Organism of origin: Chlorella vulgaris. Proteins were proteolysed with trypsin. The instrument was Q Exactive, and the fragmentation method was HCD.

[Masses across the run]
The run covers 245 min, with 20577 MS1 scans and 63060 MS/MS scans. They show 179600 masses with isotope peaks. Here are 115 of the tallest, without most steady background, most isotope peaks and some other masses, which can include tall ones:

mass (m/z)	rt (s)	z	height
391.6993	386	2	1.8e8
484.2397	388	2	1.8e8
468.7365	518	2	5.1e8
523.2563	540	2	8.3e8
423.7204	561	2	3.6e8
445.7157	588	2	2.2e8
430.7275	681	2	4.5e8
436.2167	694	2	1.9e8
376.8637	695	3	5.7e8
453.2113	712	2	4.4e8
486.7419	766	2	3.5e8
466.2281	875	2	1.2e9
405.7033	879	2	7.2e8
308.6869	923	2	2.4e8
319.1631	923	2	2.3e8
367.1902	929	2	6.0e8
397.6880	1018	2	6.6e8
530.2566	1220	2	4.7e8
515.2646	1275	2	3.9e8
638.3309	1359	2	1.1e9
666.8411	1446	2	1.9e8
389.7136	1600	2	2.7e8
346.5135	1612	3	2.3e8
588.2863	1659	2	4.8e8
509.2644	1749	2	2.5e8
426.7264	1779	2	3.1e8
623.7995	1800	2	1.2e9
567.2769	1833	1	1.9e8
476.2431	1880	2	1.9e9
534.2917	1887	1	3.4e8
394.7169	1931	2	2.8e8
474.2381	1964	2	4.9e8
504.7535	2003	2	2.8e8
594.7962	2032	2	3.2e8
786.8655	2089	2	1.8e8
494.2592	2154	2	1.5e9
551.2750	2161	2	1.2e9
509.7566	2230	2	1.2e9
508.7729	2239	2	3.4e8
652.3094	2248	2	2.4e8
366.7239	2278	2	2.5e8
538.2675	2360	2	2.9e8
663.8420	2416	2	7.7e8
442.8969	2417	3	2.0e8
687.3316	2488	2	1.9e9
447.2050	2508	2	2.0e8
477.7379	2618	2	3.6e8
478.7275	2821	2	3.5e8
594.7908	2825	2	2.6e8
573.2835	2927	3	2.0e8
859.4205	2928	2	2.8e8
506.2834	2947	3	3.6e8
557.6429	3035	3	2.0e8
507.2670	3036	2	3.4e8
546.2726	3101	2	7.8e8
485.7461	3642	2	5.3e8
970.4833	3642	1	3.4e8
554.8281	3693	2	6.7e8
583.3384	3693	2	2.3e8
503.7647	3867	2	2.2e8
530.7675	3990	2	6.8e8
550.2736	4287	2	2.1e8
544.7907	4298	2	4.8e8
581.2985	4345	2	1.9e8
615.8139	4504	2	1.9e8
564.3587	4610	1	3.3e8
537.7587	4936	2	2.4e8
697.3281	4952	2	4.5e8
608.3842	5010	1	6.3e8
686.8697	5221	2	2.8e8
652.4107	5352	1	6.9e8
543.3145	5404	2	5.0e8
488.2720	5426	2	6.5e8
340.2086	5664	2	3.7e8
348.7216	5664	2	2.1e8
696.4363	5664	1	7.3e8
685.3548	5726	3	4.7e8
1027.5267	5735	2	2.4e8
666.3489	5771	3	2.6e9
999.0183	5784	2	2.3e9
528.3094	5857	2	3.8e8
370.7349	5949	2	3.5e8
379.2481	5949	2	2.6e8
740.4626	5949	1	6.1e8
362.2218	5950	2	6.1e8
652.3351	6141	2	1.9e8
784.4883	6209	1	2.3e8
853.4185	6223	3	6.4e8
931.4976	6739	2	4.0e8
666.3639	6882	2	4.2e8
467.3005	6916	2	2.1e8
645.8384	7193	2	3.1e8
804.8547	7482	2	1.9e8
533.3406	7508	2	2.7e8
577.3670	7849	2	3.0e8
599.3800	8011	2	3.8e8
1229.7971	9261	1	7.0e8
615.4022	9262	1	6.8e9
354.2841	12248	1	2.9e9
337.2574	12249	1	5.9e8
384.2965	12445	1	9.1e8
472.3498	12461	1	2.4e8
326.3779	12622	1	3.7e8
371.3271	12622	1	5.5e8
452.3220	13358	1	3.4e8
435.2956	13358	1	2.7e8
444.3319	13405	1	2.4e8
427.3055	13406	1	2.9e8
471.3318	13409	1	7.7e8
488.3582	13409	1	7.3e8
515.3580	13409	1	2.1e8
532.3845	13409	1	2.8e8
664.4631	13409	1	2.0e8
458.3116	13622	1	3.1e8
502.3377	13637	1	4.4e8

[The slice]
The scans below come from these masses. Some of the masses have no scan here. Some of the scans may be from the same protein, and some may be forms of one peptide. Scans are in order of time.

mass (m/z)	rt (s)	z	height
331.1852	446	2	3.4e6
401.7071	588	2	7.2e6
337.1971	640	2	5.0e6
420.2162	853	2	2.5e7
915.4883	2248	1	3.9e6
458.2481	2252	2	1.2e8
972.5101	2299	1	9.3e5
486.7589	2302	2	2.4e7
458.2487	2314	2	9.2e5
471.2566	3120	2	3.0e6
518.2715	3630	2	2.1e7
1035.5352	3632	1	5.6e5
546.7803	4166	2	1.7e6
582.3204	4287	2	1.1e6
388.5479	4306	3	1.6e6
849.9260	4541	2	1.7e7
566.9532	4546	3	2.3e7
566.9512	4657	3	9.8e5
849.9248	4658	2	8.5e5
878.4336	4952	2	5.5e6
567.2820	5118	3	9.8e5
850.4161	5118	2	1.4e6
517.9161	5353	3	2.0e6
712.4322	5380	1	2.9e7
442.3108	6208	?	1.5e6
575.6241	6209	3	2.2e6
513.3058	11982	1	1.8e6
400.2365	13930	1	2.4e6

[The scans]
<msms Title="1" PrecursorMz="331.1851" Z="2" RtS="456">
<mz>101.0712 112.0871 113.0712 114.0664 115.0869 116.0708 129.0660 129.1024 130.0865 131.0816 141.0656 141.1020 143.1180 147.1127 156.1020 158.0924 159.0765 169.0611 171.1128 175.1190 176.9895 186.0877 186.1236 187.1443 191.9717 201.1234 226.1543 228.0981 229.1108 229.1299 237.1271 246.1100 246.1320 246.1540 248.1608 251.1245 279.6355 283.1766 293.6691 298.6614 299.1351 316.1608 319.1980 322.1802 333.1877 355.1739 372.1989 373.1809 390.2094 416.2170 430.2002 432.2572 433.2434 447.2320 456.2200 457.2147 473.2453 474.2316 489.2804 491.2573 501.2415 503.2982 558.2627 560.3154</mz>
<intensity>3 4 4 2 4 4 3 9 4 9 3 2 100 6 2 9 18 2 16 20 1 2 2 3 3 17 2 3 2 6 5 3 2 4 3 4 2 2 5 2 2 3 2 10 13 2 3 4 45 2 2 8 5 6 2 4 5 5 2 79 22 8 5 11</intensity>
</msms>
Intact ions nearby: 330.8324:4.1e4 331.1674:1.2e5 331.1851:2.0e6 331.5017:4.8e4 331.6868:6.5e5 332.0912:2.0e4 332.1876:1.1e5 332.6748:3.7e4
Sequence: GLTGSAR 0.85
Fragment ions: 143.1180 [a2+], 491.2573 [y5+], 390.2094 [y4+], 175.1190 [y1+], 159.0765 [int. TG], 171.1128 [b2+], 333.1877 [y3+], 322.1802 [parent-H2O++], 131.0816 [int. TG-CO], 158.0924 [y1-NH3+], 229.1299 [y2-NH3+], 473.2453 [y5-H2O+], 293.6691 [y6-H2O++], 474.2316 [y5-NH3+], 237.1271 [y5-H2O++], 112.0871 [imm(R-NH3)], 246.1540 [y2+], 373.1809 [y4-NH3+], 316.1608 [y3-NH3+], 141.0656 [int. TG-H2O], 246.1100 [int. TGS], 372.1989 [y4-H2O+], 228.0981 [int. TGS-H2O], 246.1320 [y5++], 416.2170 [b5+]

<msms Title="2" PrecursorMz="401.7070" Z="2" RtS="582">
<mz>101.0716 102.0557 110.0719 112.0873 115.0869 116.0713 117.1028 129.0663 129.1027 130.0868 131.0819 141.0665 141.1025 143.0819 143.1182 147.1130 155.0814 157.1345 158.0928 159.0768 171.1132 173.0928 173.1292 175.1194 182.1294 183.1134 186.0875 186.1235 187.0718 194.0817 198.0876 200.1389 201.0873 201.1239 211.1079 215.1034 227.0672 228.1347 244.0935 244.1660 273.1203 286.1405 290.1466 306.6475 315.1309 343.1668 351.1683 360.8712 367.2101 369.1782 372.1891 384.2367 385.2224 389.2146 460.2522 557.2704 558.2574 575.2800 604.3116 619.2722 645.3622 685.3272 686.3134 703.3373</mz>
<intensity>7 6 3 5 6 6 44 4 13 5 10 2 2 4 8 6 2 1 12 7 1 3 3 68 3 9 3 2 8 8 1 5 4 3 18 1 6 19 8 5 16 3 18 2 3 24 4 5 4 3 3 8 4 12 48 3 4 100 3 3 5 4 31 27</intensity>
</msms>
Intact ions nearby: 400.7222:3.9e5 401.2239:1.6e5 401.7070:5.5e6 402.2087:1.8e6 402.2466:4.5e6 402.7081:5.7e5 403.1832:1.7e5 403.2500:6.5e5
Sequence: VQDAVDR 0.99
Fragment ions: 575.2800 [y5+], 175.1194 [y1+], 460.2522 [y4+], 686.3134 [y6-NH3+], 703.3373 [y6+], 228.1347 [b2+], 290.1466 [y2+], 211.1079 [b2-NH3+], 273.1203 [y2-NH3+], 158.0928 [y1-NH3+], 389.2146 [y3+], 143.1182 [int. AV-CO], 187.0718 [int. DA], 244.0935 [int. QD], 101.0716 [imm(Q)], 159.0768 [int. DA-CO], 200.1389 [a2+], 112.0873 [imm(R-NH3)], 685.3272 [y6-H2O+], 558.2574 [y5-NH3+], 315.1309 [int. QDA], 557.2704 [y5-H2O+], 372.1891 [y3-NH3+], 286.1405 [int. DAV], 215.1034 [int. VD], 171.1132 [int. AV]

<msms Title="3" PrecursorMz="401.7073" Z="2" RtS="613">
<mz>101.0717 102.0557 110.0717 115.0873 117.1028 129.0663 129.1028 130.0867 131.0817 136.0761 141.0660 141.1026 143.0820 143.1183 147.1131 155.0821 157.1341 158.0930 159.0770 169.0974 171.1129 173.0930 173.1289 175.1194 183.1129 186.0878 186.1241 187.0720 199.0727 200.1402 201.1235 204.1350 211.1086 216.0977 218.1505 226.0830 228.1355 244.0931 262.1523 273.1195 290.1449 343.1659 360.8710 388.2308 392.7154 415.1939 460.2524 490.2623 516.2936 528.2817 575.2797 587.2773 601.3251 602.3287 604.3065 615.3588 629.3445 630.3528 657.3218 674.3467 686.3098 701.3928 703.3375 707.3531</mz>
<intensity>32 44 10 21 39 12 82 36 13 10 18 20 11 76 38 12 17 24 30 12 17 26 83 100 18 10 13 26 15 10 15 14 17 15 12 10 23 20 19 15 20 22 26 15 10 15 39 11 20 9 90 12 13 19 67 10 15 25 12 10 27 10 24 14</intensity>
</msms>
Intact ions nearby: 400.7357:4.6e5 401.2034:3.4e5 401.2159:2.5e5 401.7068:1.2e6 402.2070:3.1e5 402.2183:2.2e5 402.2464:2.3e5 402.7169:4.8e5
Same precursor as scan 2. Recurring here: scan 2's b2+, y1+, y2+, y4+, y5+ and y6+.
Sequence: VQDAVDR 0.98
Fragment ions: 175.1194 [y1+], 575.2797 [y5+], 460.2524 [y4+], 101.0717 [imm(Q)], 686.3098 [y6-NH3+], 703.3375 [y6+], 158.0930 [y1-NH3+], 228.1355 [b2+], 343.1659 [b3+], 290.1449 [y2+], 211.1086 [b2-NH3+], 273.1195 [y2-NH3+], 200.1402 [a2+]

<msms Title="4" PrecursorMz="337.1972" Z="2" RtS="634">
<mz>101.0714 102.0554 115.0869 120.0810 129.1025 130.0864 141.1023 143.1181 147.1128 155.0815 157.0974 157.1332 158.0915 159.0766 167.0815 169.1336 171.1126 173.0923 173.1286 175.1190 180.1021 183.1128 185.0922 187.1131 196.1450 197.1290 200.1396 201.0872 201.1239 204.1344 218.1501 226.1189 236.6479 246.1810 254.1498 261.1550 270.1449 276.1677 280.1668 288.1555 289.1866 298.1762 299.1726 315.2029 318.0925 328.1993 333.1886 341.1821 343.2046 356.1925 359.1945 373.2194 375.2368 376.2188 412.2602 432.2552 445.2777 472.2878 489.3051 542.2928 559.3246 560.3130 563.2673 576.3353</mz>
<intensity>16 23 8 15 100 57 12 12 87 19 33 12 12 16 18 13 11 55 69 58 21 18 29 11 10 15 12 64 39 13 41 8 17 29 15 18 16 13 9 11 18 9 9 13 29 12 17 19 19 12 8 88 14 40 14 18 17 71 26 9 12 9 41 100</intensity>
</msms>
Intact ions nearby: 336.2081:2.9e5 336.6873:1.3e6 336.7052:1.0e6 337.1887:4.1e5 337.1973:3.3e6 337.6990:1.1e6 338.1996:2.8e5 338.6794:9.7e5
Sequence: PSLSAAK 0.99
Fragment ions: 129.1025 [y1-H2O+], 576.3353 [y6+], 147.1128 [y1+], 130.0864 [y1-NH3+], 218.1501 [y2+], 376.2188 [y4+], 201.1239 [y2-NH3+], 157.0974 [a2+], 185.0922 [b2+], 489.3051 [y5+], 180.1021 [y4-NH3++], 167.0815 [b2-H2O+], 289.1866 [y3+], 270.1449 [int. SLS-H2O], 200.1396 [y2-H2O+], 288.1555 [int. SLS], 280.1668 [b3-H2O+], 298.1762 [b3+], 359.1945 [y4-NH3+]

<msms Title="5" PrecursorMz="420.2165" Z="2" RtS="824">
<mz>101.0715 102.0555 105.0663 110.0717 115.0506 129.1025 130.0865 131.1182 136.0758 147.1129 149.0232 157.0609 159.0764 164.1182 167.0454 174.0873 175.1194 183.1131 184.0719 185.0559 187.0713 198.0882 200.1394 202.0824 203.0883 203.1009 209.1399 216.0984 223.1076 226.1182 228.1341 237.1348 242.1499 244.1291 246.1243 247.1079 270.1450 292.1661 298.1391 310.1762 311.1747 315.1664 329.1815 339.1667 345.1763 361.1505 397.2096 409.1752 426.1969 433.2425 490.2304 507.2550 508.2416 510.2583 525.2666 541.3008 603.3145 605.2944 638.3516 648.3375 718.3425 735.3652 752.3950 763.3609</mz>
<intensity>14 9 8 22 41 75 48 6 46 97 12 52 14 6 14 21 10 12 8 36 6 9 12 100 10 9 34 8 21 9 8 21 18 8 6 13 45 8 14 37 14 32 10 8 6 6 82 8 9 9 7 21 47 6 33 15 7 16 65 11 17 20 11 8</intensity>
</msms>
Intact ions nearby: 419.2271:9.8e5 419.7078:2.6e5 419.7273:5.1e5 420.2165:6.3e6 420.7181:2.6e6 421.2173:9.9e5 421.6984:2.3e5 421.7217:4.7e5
Sequence: SNLQSYK 0.99
Fragment ions: 202.0824 [b2+], 147.1129 [y1+], 397.2096 [y3+], 129.1025 [y1-H2O+], 638.3516 [y5+], 130.0865 [y1-NH3+], 508.2416 [y4-NH3+], 136.0758 [imm(Y)], 310.1762 [y2+], 185.0559 [b2-NH3+], 525.2666 [y4+], 315.1664 [b3+], 507.2550 [y4-H2O+], 174.0873 [a2+], 735.3652 [y6-NH3+], 242.1499 [int. LQ], 101.0715 [imm(Q)], 298.1391 [b3-NH3+], 200.1394 [int. NL-CO], 752.3950 [y6+], 203.0883 [b2+ isotope], 329.1815 [int. LQS], 198.0882 [int. QS-H2O], 426.1969 [b4-NH3+], 228.1341 [int. NL], 184.0719 [b2-H2O+], 292.1661 [y2-H2O+], 216.0984 [int. QS]

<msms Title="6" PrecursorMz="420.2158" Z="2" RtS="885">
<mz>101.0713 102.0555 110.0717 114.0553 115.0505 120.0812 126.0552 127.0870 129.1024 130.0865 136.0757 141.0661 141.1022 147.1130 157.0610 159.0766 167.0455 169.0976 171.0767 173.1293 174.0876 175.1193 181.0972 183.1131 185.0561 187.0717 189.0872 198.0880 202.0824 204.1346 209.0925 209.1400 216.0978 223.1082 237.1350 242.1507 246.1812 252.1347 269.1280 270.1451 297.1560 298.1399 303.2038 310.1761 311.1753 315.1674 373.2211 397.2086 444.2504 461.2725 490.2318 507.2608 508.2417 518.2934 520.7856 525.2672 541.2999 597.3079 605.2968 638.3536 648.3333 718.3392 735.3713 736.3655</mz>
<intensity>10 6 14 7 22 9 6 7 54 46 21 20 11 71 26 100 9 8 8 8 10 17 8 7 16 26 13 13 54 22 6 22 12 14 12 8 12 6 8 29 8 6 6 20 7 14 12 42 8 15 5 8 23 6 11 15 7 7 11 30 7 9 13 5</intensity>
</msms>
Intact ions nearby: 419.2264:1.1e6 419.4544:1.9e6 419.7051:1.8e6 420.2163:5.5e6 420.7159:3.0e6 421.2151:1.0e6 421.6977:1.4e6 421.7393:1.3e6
Same precursor as scan 5. Recurring here: scan 5's b2+, b3+, y1+, y2+, y3+, y4+ and y5+.
Sequence: SNLQSYK 0.99
Fragment ions: 147.1130 [y1+], 129.1024 [y1-H2O+], 202.0824 [b2+], 130.0865 [y1-NH3+], 397.2086 [y3+], 638.3536 [y5+], 508.2417 [y4-NH3+], 136.0757 [imm(Y)], 310.1761 [y2+], 185.0561 [b2-NH3+], 525.2672 [y4+], 315.1674 [b3+], 735.3713 [y6-NH3+], 101.0713 [imm(Q)], 174.0876 [a2+], 507.2608 [y4-H2O+], 297.1560 [b3-H2O+], 298.1399 [b3-NH3+]

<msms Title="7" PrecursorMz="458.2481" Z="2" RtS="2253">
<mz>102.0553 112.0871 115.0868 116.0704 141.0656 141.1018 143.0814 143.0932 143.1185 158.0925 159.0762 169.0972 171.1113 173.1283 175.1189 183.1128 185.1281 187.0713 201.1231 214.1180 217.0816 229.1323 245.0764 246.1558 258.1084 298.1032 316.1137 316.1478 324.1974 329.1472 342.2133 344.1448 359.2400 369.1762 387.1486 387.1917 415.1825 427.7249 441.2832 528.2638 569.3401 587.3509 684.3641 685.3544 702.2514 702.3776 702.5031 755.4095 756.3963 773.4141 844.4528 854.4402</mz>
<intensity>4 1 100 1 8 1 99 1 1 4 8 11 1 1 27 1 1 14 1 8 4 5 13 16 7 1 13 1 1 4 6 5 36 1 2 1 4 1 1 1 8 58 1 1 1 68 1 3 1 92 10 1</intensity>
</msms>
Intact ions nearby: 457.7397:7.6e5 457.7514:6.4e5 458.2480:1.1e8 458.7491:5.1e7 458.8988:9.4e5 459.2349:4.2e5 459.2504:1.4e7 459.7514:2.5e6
Sequence: AAADEVLAR 0.99
Fragment ions: 115.0868 [a2+], 143.0814 [b2+], 773.4141 [y7+], 702.3776 [y6+], 587.3509 [y5+], 359.2400 [y3+], 175.1189 [y1+], 246.1558 [y2+], 187.0713 [int. AD], 316.1137 [int. ADE], 245.0764 [int. DE], 844.4528 [y8+], 214.1180 [b3+], 569.3401 [y5-H2O+], 159.0762 [int. AD-CO], 258.1084 [int. AAD], 342.2133 [y3-NH3+], 344.1448 [int. DEV], 229.1323 [y2-NH3+], 329.1472 [b4+], 415.1825 [int. ADEV], 158.0925 [y1-NH3+], 102.0553 [imm(E)], 217.0816 [int. DE-CO], 755.4095 [y7-H2O+], 387.1486 [int. AADE], 185.1281 [int. LA], 684.3641 [y6-H2O+], 298.1032 [int. ADE-H2O], 112.0871 [imm(R-NH3)], 441.2832 [y4-NH3+], 685.3544 [y6-NH3+]

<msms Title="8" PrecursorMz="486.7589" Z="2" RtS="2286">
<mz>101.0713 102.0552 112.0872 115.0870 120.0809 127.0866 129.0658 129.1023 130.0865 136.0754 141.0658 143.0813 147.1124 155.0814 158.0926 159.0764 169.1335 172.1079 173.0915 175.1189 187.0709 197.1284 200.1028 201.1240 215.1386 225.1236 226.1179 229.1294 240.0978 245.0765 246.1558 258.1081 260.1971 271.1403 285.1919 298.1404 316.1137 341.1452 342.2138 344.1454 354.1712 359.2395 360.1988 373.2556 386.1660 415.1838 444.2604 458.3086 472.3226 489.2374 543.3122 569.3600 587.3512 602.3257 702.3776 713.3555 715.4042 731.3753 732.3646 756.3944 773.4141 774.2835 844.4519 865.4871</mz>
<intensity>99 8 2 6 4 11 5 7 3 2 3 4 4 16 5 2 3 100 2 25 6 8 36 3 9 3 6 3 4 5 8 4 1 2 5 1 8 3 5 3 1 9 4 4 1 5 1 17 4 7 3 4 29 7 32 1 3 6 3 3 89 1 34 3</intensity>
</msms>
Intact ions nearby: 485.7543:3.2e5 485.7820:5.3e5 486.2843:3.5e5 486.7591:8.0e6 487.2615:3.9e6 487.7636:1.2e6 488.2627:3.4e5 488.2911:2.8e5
Against scan 7, this peptide measures about 57.02 Da heavier. Recurring here: scan 7's y1+, y2+, y3+, y5+, y6+, y7+ and y8+. Shifted by that mass: that scan's b2+ to 200.1028, b3+ to 271.1403, b4+ to 386.1660.
Sequence: (cam)-AAADEVLAR 0.85
Fragment ions: 172.1079 [a2+], 101.0713 [a1+], 773.4141 [y7+], 200.1028 [b2+], 844.4519 [y8+], 702.3776 [y6+], 587.3512 [y5+], 175.1189 [y1+], 458.3086 [y4+], 359.2395 [y3+], 102.0552 [imm(E)], 316.1137 [int. ADE], 246.1558 [y2+], 187.0709 [int. AD], 115.0870 [int. AA-CO], 245.0765 [int. DE], 129.0658 [b1+], 415.1838 [int. ADEV], 342.2138 [y3-NH3+], 158.0926 [y1-NH3+], 258.1081 [int. AAD], 143.0813 [int. AA], 344.1454 [int. DEV], 229.1294 [y2-NH3+], 756.3944 [y7-NH3+], 159.0764 [int. AD-CO], 271.1403 [b3+], 112.0872 [imm(R-NH3)], 386.1660 [b4+]

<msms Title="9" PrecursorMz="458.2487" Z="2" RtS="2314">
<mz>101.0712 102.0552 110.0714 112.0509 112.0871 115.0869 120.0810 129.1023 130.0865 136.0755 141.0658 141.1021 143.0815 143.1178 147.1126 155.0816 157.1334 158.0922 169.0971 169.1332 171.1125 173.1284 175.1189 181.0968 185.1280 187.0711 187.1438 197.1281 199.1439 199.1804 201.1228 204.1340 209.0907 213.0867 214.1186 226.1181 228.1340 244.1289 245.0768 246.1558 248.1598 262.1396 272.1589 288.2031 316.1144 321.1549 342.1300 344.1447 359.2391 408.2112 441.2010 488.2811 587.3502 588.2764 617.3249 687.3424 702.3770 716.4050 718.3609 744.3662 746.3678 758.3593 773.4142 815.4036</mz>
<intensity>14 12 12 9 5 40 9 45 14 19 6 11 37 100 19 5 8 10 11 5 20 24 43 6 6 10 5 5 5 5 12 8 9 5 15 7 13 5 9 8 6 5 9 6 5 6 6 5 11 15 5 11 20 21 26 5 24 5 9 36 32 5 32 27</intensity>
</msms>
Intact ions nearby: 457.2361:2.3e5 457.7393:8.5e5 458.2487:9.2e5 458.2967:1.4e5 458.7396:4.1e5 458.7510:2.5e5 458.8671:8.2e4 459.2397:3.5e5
The same precursor as scan 7. The peaks in common include that scan's b2+, b3+, y1+, y2+, y3+, y5+, y6+ and y7+.
Sequence: AAADEVLAR 0.99
Fragment ions: 175.1189 [y1+], 115.0869 [a2+], 143.0815 [b2+], 773.4142 [y7+], 702.3770 [y6+], 587.3502 [y5+], 214.1186 [b3+], 102.0552 [imm(E)], 359.2391 [y3+], 158.0922 [y1-NH3+], 246.1558 [y2+], 344.1447 [int. DEV], 316.1144 [int. ADE], 112.0871 [imm(R-NH3)]

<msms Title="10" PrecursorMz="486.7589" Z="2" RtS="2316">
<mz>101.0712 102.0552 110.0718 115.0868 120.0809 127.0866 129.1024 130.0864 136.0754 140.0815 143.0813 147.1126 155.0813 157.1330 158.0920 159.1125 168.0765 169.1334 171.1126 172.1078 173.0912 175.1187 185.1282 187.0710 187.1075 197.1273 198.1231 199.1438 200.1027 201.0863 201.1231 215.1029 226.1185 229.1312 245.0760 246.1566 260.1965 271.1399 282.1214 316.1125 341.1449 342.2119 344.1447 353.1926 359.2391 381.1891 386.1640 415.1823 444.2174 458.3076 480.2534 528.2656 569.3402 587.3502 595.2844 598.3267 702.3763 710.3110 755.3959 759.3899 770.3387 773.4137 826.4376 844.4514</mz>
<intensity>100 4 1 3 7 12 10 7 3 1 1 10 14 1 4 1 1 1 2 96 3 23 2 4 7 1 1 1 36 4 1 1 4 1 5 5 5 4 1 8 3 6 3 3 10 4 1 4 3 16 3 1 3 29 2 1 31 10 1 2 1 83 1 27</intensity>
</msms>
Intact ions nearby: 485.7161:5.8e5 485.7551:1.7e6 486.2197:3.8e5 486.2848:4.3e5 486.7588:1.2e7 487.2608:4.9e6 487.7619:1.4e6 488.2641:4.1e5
Same precursor as scan 8. Shared peaks include scan 8's y1+, y2+, y3+, y4+, y5+, y6+, y7+ and y8+.
Sequence: (cam)-AAADEVLAR 0.85
Fragment ions: 101.0712 [a1+], 172.1078 [a2+], 773.4137 [y7+], 200.1027 [b2+], 702.3763 [y6+], 587.3502 [y5+], 844.4514 [y8+], 175.1187 [y1+], 458.3076 [y4+], 359.2391 [y3+], 316.1125 [int. ADE], 342.2119 [y3-NH3+], 246.1566 [y2+], 245.0760 [int. DE], 187.0710 [int. AD], 415.1823 [int. ADEV], 102.0552 [imm(E)], 158.0920 [y1-NH3+], 271.1399 [b3+], 569.3402 [y5-H2O+], 344.1447 [int. DEV], 115.0868 [int. AA-CO], 185.1282 [int. LA], 143.0813 [int. AA], 157.1330 [int. LA-CO], 826.4376 [y8-H2O+], 229.1312 [y2-NH3+], 386.1640 [b4+]

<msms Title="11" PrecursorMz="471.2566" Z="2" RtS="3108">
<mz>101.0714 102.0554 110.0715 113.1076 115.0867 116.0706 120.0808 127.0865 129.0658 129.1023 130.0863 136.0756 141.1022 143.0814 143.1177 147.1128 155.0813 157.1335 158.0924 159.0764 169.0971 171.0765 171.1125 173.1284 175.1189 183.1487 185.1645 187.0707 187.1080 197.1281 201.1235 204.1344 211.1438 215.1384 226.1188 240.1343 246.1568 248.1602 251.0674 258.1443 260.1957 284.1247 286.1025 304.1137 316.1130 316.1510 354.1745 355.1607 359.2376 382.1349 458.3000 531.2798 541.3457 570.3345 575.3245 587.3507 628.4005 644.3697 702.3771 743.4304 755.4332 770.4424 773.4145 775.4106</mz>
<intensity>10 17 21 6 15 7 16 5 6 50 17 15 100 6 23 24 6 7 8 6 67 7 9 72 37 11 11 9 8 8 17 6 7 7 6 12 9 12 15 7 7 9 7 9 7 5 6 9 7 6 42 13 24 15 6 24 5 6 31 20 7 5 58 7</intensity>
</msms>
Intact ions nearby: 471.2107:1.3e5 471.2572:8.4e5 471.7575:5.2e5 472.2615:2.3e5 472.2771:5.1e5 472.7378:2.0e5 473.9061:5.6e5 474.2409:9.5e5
Relative to scan 9, this peptide measures about 26.02 Da heavier. Shared peaks include scan 9's y1+, y2+, y3+, y5+, y6+ and y7+. Shifted by that mass: that scan's b2+ to 169.0971, b3+ to 240.1343.
Sequence: (+26)-AAADEVLAR 0.85
Fragment ions: 141.1022 [a2+], 169.0971 [b2+], 773.4145 [y7+], 175.1189 [y1+], 702.3771 [y6+], 587.3507 [y5+], 102.0554 [imm(E)], 115.0867 [int. AA-CO], 240.1343 [b3+], 355.1607 [b4+], 187.0707 [int. AD], 246.1568 [y2+], 158.0924 [y1-NH3+], 316.1130 [int. ADE], 359.2376 [y3+], 159.0764 [int. AD-CO], 143.0814 [int. AA]

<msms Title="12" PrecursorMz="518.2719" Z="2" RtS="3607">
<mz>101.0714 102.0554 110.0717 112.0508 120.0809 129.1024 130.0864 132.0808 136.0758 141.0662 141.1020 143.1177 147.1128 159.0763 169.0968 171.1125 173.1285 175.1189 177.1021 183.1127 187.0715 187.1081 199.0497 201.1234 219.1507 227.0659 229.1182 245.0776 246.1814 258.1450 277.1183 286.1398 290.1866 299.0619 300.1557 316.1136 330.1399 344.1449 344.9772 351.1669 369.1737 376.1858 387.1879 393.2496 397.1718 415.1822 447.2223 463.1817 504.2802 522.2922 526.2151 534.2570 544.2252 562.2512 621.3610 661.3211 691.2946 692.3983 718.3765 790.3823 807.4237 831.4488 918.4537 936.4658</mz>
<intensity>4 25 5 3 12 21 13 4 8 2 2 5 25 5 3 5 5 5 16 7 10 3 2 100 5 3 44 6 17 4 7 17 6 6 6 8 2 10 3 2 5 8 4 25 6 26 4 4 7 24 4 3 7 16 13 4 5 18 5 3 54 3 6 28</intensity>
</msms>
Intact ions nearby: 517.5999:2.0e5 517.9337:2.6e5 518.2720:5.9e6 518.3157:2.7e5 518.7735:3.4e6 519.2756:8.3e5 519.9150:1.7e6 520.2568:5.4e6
Sequence: VEDAVEFVK 0.99
Fragment ions: 201.1234 [a2+], 807.4237 [y7+], 229.1182 [b2+], 936.4658 [y8+], 415.1822 [b4+], 102.0554 [imm(E)], 393.2496 [y3+], 147.1128 [y1+], 522.2922 [y4+], 129.1024 [y1-H2O+], 692.3983 [y6+], 286.1398 [int. DAV], 246.1814 [y2+], 130.0864 [y1-NH3+], 621.3610 [y5+], 120.0809 [imm(F)], 344.1449 [b3+], 187.0715 [int. DA], 376.1858 [int. VEF], 316.1136 [int. EDA], 277.1183 [int. EF], 504.2802 [y4-H2O+], 245.0776 [int. ED], 300.1557 [int. AVE], 397.1718 [b4-H2O+], 918.4537 [y8-H2O+], 143.1177 [int. AV-CO], 171.1125 [int. AV], 159.0763 [int. DA-CO], 387.1879 [a4+], 447.2223 [int. AVEF], 227.0659 [int. ED-H2O]

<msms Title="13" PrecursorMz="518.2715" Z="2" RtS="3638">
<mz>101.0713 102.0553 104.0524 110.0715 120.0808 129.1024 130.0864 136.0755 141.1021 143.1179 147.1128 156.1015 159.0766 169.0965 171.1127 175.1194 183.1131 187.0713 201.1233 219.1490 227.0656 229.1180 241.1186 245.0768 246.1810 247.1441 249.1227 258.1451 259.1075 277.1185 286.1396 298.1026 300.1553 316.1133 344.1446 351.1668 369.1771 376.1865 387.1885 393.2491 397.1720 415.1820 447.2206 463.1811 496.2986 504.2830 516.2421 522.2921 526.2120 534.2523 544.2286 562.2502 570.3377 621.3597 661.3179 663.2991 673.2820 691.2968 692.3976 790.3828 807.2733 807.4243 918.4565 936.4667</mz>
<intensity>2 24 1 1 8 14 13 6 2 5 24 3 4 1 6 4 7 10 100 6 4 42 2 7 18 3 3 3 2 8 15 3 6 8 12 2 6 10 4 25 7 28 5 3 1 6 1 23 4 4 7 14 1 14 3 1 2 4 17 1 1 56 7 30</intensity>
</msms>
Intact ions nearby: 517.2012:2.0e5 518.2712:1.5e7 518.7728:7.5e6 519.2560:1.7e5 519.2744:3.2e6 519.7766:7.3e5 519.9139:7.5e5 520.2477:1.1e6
The same precursor as scan 12. Shared peaks include that scan's y1+, y2+, y3+, y4+, y5+, y6+, y7+ and y8+.
Sequence: VEDAVEFVK 0.99
Fragment ions: 201.1233 [a2+], 807.4243 [y7+], 229.1180 [b2+], 936.4667 [y8+], 415.1820 [b4+], 393.2491 [y3+], 102.0553 [imm(E)], 147.1128 [y1+], 522.2921 [y4+], 246.1810 [y2+], 692.3976 [y6+], 286.1396 [int. DAV], 129.1024 [y1-H2O+], 621.3597 [y5+], 130.0864 [y1-NH3+], 344.1446 [b3+], 376.1865 [int. VEF], 187.0713 [int. DA], 316.1133 [int. EDA], 120.0808 [imm(F)], 277.1185 [int. EF], 245.0768 [int. ED], 397.1720 [b4-H2O+], 918.4565 [y8-H2O+], 504.2830 [y4-H2O+], 171.1127 [int. AV], 219.1490 [int. FV-CO], 300.1553 [int. AVE], 447.2206 [int. AVEF], 143.1179 [int. AV-CO], 387.1885 [a4+], 227.0656 [int. ED-H2O], 159.0766 [int. DA-CO], 247.1441 [int. FV], 298.1026 [int. EDA-H2O], 249.1227 [int. EF-CO], 259.1075 [int. EF-H2O]

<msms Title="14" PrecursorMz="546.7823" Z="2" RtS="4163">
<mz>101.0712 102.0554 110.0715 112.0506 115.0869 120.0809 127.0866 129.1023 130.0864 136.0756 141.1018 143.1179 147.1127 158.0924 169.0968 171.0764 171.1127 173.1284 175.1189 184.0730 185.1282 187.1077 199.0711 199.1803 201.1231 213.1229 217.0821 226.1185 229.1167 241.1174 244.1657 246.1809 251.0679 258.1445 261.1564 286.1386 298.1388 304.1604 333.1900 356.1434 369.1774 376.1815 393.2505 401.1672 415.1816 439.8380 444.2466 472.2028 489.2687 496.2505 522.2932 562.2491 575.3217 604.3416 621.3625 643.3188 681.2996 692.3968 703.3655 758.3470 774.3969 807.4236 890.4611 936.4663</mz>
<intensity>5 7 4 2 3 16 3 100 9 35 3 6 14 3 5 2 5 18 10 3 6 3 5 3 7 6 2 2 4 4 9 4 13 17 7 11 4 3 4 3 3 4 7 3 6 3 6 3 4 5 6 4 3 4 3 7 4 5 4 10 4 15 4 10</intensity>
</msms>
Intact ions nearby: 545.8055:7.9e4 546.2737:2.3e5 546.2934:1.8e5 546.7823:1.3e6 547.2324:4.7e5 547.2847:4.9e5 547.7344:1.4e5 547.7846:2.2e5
Relative to scan 12, the neutral mass is about 57.02 Da heavier. The peaks in common include that scan's y1+, y2+, y3+, y4+, y5+, y6+, y7+ and y8+. Shifted by that mass: that scan's b2+ to 286.1386, b3+ to 401.1672, b4+ to 472.2028.
Sequence: (cam)-VEDAVEFVK 0.85
Fragment ions: 129.1023 [a1+], 258.1445 [a2+], 120.0809 [imm(F)], 807.4236 [y7+], 147.1127 [y1+], 286.1386 [b2+], 936.4663 [y8+], 130.0864 [y1-NH3+], 102.0554 [imm(E)], 393.2505 [y3+], 201.1231 [int. VE-CO], 415.1816 [int. EDAV], 143.1179 [int. AV-CO], 522.2932 [y4+], 171.1127 [int. AV], 692.3968 [y6+], 246.1809 [y2+], 229.1167 [int. VE], 401.1672 [b3+], 621.3625 [y5+], 472.2028 [b4+]

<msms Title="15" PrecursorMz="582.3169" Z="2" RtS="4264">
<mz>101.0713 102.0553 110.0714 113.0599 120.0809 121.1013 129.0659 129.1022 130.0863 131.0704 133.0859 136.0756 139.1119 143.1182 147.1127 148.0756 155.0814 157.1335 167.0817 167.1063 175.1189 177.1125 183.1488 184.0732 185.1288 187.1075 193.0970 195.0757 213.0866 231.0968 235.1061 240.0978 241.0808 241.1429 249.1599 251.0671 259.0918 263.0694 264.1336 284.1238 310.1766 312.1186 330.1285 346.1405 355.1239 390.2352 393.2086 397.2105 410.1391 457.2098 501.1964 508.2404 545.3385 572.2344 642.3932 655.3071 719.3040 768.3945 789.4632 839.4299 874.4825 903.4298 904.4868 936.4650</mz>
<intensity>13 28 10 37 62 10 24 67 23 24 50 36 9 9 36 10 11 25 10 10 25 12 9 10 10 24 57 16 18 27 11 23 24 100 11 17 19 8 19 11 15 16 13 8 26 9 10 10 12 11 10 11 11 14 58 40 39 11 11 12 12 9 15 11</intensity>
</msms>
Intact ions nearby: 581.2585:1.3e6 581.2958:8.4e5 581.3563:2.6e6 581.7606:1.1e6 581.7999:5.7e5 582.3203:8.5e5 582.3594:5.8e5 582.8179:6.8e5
Sequence: KVEDAVEFVK 0.60
Fragment ions: 129.1022 [y1-H2O+], 120.0809 [imm(F)], 147.1127 [y1+], 102.0553 [imm(E)], 130.0863 [y1-NH3+], 936.4650 [y8+]
Another precursor seems to contribute: EQDFPGTVLR (2+), giving 175.1189 [y1+], 545.3385 [y5+], 642.3932 [y6+], 789.4632 [y7+], 904.4868 [y8+]

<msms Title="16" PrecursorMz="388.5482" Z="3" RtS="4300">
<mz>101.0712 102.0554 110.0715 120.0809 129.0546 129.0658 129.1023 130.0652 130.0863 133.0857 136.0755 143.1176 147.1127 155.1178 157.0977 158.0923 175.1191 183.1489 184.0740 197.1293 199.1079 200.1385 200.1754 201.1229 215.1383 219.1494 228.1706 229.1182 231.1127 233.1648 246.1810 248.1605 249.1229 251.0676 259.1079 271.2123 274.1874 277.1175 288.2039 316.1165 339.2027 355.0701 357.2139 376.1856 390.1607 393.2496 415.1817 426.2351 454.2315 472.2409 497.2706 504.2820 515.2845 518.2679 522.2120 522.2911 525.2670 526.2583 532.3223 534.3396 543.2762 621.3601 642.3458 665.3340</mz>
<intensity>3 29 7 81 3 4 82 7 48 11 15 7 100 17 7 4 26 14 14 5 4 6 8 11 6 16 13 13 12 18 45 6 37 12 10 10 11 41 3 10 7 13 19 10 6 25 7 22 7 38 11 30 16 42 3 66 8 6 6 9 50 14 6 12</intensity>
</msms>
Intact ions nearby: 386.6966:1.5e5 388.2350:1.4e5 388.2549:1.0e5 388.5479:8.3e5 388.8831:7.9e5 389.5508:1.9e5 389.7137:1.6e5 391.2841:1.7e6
Against scan 14, this peptide measures about 71.07 Da heavier. Recurring here: scan 14's y1+, y2+, y3+, y4+ and y5+. Moved by the same mass: that scan's b2+ to 357.2139 (b3+ here), b3+ to 472.2409 (b4+ here), b4+ to 543.2762 (b5+ here).
Sequence: KVEDAVEFVK 0.99
Fragment ions: 147.1127 [y1+], 129.1023 [y1-H2O+], 120.0809 [imm(F)], 522.2911 [y4+], 543.2762 [b5+], 130.0863 [y1-NH3+], 246.1810 [y2+], 518.2679 [y9++], 277.1175 [int. EF], 472.2409 [b4+], 249.1229 [int. EF-CO], 504.2820 [y4-H2O+], 102.0554 [imm(E)], 393.2496 [y3+], 357.2139 [b3+], 515.2845 [a5+], 621.3601 [y5+], 228.1706 [b2+], 229.1182 [int. VE], 201.1229 [int. VE-CO], 316.1165 [int. EDA], 376.1856 [int. VEF], 259.1079 [int. EF-H2O], 200.1754 [a2+], 525.2670 [b5-H2O+], 415.1817 [int. VEDA], 339.2027 [b3-H2O+], 454.2315 [b4-H2O+], 642.3458 [b6+], 197.1293 [y3++]

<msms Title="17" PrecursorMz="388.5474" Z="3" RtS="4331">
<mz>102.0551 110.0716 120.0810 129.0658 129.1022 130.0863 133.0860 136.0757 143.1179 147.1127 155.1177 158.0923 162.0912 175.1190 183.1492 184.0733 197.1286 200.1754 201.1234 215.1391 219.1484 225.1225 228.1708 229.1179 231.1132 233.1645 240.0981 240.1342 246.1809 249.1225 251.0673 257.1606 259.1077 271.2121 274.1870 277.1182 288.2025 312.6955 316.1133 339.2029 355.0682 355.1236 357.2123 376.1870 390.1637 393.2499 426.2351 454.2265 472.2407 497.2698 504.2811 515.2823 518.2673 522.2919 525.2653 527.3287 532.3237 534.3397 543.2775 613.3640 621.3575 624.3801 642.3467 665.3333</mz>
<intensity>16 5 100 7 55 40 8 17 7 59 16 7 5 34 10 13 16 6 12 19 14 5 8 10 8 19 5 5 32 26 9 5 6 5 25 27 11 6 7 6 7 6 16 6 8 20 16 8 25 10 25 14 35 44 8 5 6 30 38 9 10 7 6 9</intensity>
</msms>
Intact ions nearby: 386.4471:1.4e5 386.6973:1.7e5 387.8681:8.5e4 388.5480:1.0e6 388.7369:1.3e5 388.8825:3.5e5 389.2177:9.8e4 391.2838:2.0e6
The same precursor as scan 16. The peaks in common include scan 16's b6+, y1+, y2+, y3+, y3++, y4+, y5+ and y9++.
Sequence: KVEDAVEFVK 0.99
Fragment ions: 120.0810 [imm(F)], 147.1127 [y1+], 129.1022 [y1-H2O+], 522.2919 [y4+], 130.0863 [y1-NH3+], 543.2775 [b5+], 518.2673 [y9++], 246.1809 [y2+], 277.1182 [int. EF], 249.1225 [int. EF-CO], 504.2811 [y4-H2O+], 472.2407 [b4+], 393.2499 [y3+], 357.2123 [b3+], 197.1286 [y3++], 102.0551 [imm(E)], 515.2823 [a5+], 201.1234 [int. VE-CO], 621.3575 [y5+], 229.1179 [int. VE], 454.2265 [b4-H2O+], 525.2653 [b5-H2O+], 228.1708 [b2+], 316.1133 [int. EDA], 259.1077 [int. EF-H2O], 376.1870 [int. VEF], 200.1754 [a2+], 339.2029 [b3-H2O+], 642.3467 [b6+]

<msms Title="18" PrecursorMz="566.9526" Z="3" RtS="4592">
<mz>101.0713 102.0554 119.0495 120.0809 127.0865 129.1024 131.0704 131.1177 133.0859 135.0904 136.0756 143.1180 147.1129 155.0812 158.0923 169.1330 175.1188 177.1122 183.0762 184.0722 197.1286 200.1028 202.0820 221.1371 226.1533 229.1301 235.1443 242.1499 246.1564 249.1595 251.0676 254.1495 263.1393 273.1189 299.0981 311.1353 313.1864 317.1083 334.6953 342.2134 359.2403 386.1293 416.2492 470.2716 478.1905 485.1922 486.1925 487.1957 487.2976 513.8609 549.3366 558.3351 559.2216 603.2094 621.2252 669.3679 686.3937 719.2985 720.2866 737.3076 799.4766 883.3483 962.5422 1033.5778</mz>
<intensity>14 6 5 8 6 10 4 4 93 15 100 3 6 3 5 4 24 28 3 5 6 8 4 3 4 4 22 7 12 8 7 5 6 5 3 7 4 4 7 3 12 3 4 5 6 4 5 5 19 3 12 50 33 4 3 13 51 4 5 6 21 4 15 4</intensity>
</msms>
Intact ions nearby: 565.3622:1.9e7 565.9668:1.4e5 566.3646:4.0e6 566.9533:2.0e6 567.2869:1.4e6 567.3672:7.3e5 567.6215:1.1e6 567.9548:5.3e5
Sequence: VYSDNSAYLQAQLAR 0.99
Fragment ions: 136.0756 [imm(Y)], 686.3937 [y6+], 558.3351 [y5+], 175.1188 [y1+], 235.1443 [a2+], 799.4766 [y7+], 487.2976 [y4+], 962.5422 [y8+], 101.0713 [imm(Q)], 669.3679 [y6-NH3+], 246.1564 [y2+], 359.2403 [y3+], 200.1028 [int. QA], 242.1499 [int. LQ], 263.1393 [b2+], 737.3076 [b7+], 273.1189 [int. NSA], 720.2866 [b7-NH3+], 470.2716 [y4-NH3+], 184.0722 [int. NS-H2O], 158.0923 [y1-NH3+], 1033.5778 [y9+], 229.1301 [y2-NH3+], 313.1864 [int. LQA], 883.3483 [b8-NH3+], 202.0820 [int. NS], 719.2985 [b7-H2O+], 317.1083 [int. SDN], 299.0981 [int. SDN-H2O], 342.2134 [y3-NH3+]

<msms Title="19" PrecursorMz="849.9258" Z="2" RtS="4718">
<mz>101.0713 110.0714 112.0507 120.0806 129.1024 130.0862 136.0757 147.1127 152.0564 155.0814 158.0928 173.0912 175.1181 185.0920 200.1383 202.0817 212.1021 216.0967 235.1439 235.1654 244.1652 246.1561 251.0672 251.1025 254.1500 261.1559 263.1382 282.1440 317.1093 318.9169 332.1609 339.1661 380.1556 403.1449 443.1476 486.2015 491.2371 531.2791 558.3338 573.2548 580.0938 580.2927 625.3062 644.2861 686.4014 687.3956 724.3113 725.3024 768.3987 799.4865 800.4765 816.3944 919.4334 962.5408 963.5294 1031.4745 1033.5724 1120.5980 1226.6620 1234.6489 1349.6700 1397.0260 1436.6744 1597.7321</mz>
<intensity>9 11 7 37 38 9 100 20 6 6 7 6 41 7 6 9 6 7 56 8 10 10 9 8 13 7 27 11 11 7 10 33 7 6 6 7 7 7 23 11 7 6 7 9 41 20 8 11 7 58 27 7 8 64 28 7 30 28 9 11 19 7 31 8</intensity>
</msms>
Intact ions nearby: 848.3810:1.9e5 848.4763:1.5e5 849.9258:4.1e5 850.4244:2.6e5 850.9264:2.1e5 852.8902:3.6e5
The same neutral mass as scan 18, in a different charge state, but 2 min later. Recurring here: that scan's b2+, y1+, y2+, y5+, y6+, y7+, y8+ and y9+.
Sequence: VYSDNSAYLQAQLAR 0.99
Fragment ions: 136.0757 [imm(Y)], 962.5408 [y8+], 799.4865 [y7+], 235.1439 [a2+], 175.1181 [y1+], 686.4014 [y6+], 1436.6744 [b13-NH3+], 1033.5724 [y9+], 1120.5980 [y10+], 263.1382 [b2+], 558.3338 [y5+], 1349.6700 [y12+], 317.1093 [int. SDN], 1234.6489 [y11+], 332.1609 [b3-H2O+], 246.1561 [y2+], 101.0713 [imm(Q)], 202.0817 [int. NS], 251.1025 [int. YS], 158.0928 [y1-NH3+]

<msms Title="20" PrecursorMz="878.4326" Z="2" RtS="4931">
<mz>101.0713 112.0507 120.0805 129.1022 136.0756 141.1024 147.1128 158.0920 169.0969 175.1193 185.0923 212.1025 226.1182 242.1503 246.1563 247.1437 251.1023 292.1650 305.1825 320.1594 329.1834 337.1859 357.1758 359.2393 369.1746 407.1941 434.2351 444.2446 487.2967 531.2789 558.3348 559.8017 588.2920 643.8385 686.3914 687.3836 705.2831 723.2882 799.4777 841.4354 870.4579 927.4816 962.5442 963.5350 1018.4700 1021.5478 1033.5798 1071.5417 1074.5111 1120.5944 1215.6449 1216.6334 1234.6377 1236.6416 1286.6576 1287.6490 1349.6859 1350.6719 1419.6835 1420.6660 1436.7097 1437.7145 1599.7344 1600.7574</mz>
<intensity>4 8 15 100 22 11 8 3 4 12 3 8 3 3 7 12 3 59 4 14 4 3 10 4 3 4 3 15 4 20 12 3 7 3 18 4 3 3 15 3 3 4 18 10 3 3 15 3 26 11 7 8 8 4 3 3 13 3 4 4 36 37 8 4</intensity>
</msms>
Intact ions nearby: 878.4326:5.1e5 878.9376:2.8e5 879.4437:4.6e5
Compared with scan 19, the neutral mass is about 57.01 Da heavier. Recurring here: that scan's y5+, y6+, y7+, y8+, y9+, y10+, y11+ and y12+. Shifted by that mass: scan 19's b2+ to 320.1594.
Sequence: (cam)-VYSDNSAYLQAQLAR 0.60
Fragment ions: 129.1022 [a1+], 292.1650 [a2+], 1437.7145 [y13+ isotope], 1436.7097 [y13+], 136.0756 [imm(Y)], 686.3914 [y6+], 962.5442 [y8+], 799.4777 [y7+], 1033.5798 [y9+], 320.1594 [b2+], 1349.6859 [y12+], 175.1193 [y1+], 558.3348 [y5+], 1120.5944 [y10+], 1234.6377 [y11+], 1216.6334 [y11-H2O+], 246.1563 [y2+], 1419.6835 [y13-NH3+], 359.2393 [y3+], 407.1941 [b3+], 101.0713 [imm(Q)], 487.2967 [y4+], 723.2882 [b6+], 705.2831 [b6-H2O+], 158.0920 [y1-NH3+], 251.1023 [int. YS], 242.1503 [int. LQ]

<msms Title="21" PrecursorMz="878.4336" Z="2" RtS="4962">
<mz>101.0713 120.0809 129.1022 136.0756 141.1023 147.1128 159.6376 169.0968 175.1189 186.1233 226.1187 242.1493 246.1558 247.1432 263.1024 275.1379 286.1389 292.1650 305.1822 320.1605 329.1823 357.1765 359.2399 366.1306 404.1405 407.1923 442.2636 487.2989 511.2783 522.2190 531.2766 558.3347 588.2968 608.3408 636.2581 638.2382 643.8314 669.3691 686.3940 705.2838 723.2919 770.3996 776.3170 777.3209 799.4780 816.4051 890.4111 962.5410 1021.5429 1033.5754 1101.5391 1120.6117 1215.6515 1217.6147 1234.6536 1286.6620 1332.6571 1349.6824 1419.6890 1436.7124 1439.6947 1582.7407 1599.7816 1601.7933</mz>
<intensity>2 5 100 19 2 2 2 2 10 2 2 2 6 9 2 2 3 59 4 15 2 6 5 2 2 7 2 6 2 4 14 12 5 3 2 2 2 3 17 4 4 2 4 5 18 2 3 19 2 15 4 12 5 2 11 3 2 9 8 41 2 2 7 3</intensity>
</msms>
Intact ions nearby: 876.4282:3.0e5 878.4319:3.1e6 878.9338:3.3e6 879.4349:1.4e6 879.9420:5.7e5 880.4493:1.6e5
Against scan 19, this peptide measures about 57.02 Da heavier. Shared peaks include that scan's y5+, y6+, y7+, y8+, y9+, y10+, y11+ and y12+. Shifted by that mass: scan 19's b2+ to 320.1605.
Sequence: (cam)-VYSDNSAYLQAQLAR 0.80
Fragment ions: 129.1022 [a1+], 292.1650 [a2+], 1436.7124 [y13+], 962.5410 [y8+], 136.0756 [imm(Y)], 799.4780 [y7+], 686.3940 [y6+], 320.1605 [b2+], 1033.5754 [y9+], 558.3347 [y5+], 1120.6117 [y10+], 1234.6536 [y11+], 175.1189 [y1+], 1349.6824 [y12+], 1419.6890 [y13-NH3+], 1599.7816 [y14+], 407.1923 [b3+], 487.2989 [y4+], 246.1558 [y2+], 359.2399 [y3+], 776.3170 [b7-H2O+], 705.2838 [b6-H2O+], 723.2919 [b6+], 522.2190 [b4+], 669.3691 [y6-NH3+], 636.2581 [b5+], 404.1405 [int. SDNS], 242.1493 [int. LQ], 1582.7407 [y14-NH3+], 1332.6571 [y12-NH3+], 366.1306 [int. YSD], 101.0713 [imm(Q)]

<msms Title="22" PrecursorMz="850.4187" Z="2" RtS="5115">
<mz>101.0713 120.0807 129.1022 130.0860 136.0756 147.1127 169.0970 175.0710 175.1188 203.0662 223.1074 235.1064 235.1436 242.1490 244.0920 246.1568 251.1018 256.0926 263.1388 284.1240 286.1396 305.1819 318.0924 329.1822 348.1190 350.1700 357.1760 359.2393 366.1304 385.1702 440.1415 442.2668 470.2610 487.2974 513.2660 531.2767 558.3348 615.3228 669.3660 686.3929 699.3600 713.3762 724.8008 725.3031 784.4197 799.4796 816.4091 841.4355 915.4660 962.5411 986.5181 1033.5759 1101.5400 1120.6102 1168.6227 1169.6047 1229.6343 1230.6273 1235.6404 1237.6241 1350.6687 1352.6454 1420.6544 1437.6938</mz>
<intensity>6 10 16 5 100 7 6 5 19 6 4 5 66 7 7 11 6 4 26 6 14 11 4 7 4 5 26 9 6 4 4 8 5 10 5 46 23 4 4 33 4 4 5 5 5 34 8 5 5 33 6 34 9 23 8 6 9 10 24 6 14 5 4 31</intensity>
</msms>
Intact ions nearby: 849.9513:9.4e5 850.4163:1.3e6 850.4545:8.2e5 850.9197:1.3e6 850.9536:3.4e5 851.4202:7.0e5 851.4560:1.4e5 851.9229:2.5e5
Relative to scan 19, this peptide measures about 0.99 Da heavier. Recurring here: that scan's y1+, y2+, y5+, y6+, y7+, y8+, y9+ and y10+. Moved by the same mass: scan 19's y11+ to 1235.6404, y12+ to 1350.6687.
Sequence: VYSDN(deam)SAYLQAQLAR 0.99
Fragment ions: 136.0756 [imm(Y)], 235.1436 [a2+], 799.4796 [y7+], 1033.5759 [y9+], 962.5411 [y8+], 686.3929 [y6+], 1437.6938 [y13+], 263.1388 [b2+], 1235.6404 [y11+], 558.3348 [y5+], 1120.6102 [y10+], 175.1188 [y1+], 1350.6687 [y12+], 246.1568 [y2+], 487.2974 [y4+], 359.2393 [y3+], 242.1490 [int. LQ], 251.1018 [int. YS], 366.1304 [int. YSD], 203.0662 [int. SD], 101.0713 [imm(Q)], 350.1700 [b3+], 235.1064 [int. AY], 175.0710 [int. SD-CO], 223.1074 [int. YS-CO], 669.3660 [y6-NH3+], 348.1190 [int. YSD-H2O], 318.0924 [int. SDN(deam)]

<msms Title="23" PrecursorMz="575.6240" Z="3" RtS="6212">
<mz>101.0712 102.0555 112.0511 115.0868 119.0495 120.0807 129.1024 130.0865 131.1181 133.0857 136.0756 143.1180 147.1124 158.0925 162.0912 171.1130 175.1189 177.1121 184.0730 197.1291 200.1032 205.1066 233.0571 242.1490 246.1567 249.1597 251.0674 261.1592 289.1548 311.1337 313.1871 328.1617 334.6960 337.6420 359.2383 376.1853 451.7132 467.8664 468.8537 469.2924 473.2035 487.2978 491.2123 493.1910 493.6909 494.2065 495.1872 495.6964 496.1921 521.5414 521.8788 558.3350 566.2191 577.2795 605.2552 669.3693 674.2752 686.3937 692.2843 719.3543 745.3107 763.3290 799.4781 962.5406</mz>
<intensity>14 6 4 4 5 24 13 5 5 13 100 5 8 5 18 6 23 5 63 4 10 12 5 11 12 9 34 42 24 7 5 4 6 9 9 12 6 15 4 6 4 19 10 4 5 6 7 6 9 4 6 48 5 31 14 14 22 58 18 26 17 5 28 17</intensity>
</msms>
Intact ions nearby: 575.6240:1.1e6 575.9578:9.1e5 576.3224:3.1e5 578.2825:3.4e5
Relative to scan 19, this peptide measures about 26.01 Da heavier. The peaks in common include that scan's y1+, y2+, y5+, y6+, y7+ and y8+. Shifted by that mass: that scan's b2+ to 289.1548.
Sequence: (+26)-VYSDNSAYLQAQLAR 0.85
Fragment ions: 136.0756 [imm(Y)], 686.3937 [y6+], 558.3350 [y5+], 261.1592 [a2+], 799.4781 [y7+], 289.1548 [b2+], 175.1189 [y1+], 674.2752 [b6-H2O+], 487.2978 [y4+], 692.2843 [b6+], 962.5406 [y8+], 745.3107 [b7-H2O+], 669.3693 [y6-NH3+], 101.0712 [imm(Q)], 605.2552 [b5+], 246.1567 [y2+], 376.1853 [b3+], 242.1490 [int. LQ], 200.1032 [int. QA], 491.2123 [b4+], 359.2383 [y3+], 763.3290 [b7+], 313.1871 [int. LQA], 158.0925 [y1-NH3+], 473.2035 [b4-H2O+], 328.1617 [int. QAQ]

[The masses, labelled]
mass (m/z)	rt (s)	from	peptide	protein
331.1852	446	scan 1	GLTGSAR	Uncharacterized protein (A0A9D4TUM8)
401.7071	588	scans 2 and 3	VQDAVDR	Uncharacterized protein (A0A9D4TUM8)
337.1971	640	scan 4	PSLSAAK	Uncharacterized protein (A0A9D4TUM8)
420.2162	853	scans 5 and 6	SNLQSYK	Uncharacterized protein (A0A9D4TUM8)
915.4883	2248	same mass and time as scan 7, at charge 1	AAADEVLAR	Uncharacterized protein (A0A9D4TUM8)
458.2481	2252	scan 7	AAADEVLAR	Uncharacterized protein (A0A9D4TUM8)
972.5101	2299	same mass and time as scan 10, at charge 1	(cam)-AAADEVLAR	Uncharacterized protein (A0A9D4TUM8)
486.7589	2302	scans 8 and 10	(cam)-AAADEVLAR	Uncharacterized protein (A0A9D4TUM8)
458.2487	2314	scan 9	AAADEVLAR	Uncharacterized protein (A0A9D4TUM8)
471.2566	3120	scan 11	(+26)-AAADEVLAR	Uncharacterized protein (A0A9D4TUM8)
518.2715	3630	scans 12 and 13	VEDAVEFVK	Uncharacterized protein (A0A9D4TUM8)
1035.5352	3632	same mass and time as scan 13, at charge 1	VEDAVEFVK	Uncharacterized protein (A0A9D4TUM8)
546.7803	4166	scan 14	(cam)-VEDAVEFVK	Uncharacterized protein (A0A9D4TUM8)
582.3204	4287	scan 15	KVEDAVEFVK (uncertain)	Uncharacterized protein (A0A9D4TUM8), if the peptide is right
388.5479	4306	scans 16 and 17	KVEDAVEFVK	Uncharacterized protein (A0A9D4TUM8)
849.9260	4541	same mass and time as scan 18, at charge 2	VYSDNSAYLQAQLAR	Uncharacterized protein (A0A9D4TUM8)
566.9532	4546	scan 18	VYSDNSAYLQAQLAR	Uncharacterized protein (A0A9D4TUM8)
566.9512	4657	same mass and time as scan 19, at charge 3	VYSDNSAYLQAQLAR	Uncharacterized protein (A0A9D4TUM8)
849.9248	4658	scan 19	VYSDNSAYLQAQLAR	Uncharacterized protein (A0A9D4TUM8)
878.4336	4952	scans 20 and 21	(cam)-VYSDNSAYLQAQLAR (uncertain)	Uncharacterized protein (A0A9D4TUM8), if the peptide is right
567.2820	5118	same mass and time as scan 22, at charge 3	VYSDN(deam)SAYLQAQLAR	Uncharacterized protein (A0A9D4TUM8)
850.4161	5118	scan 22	VYSDN(deam)SAYLQAQLAR	Uncharacterized protein (A0A9D4TUM8)
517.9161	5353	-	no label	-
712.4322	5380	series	likely a PEG-type polymer or detergent, one of a series 44.026 Da apart in neutral mass	-
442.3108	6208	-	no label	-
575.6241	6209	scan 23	(+26)-VYSDNSAYLQAQLAR	Uncharacterized protein (A0A9D4TUM8)
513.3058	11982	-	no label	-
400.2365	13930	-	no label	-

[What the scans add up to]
- Scans 1, 2, 3, 4, 5, 6, 7, 8, 9, 10, 11, 12, 13, 14, 16, 17, 18, 19, 22 and 23: 8 peptides of Uncharacterized protein (D9Q98_001600, A0A9D4TUM8). These scans cover residues 88-102, 109-115, 124-133, 136-151, 170-176 and 192-198 of its 273 residues. Scans 15, 20 and 21 may belong here too.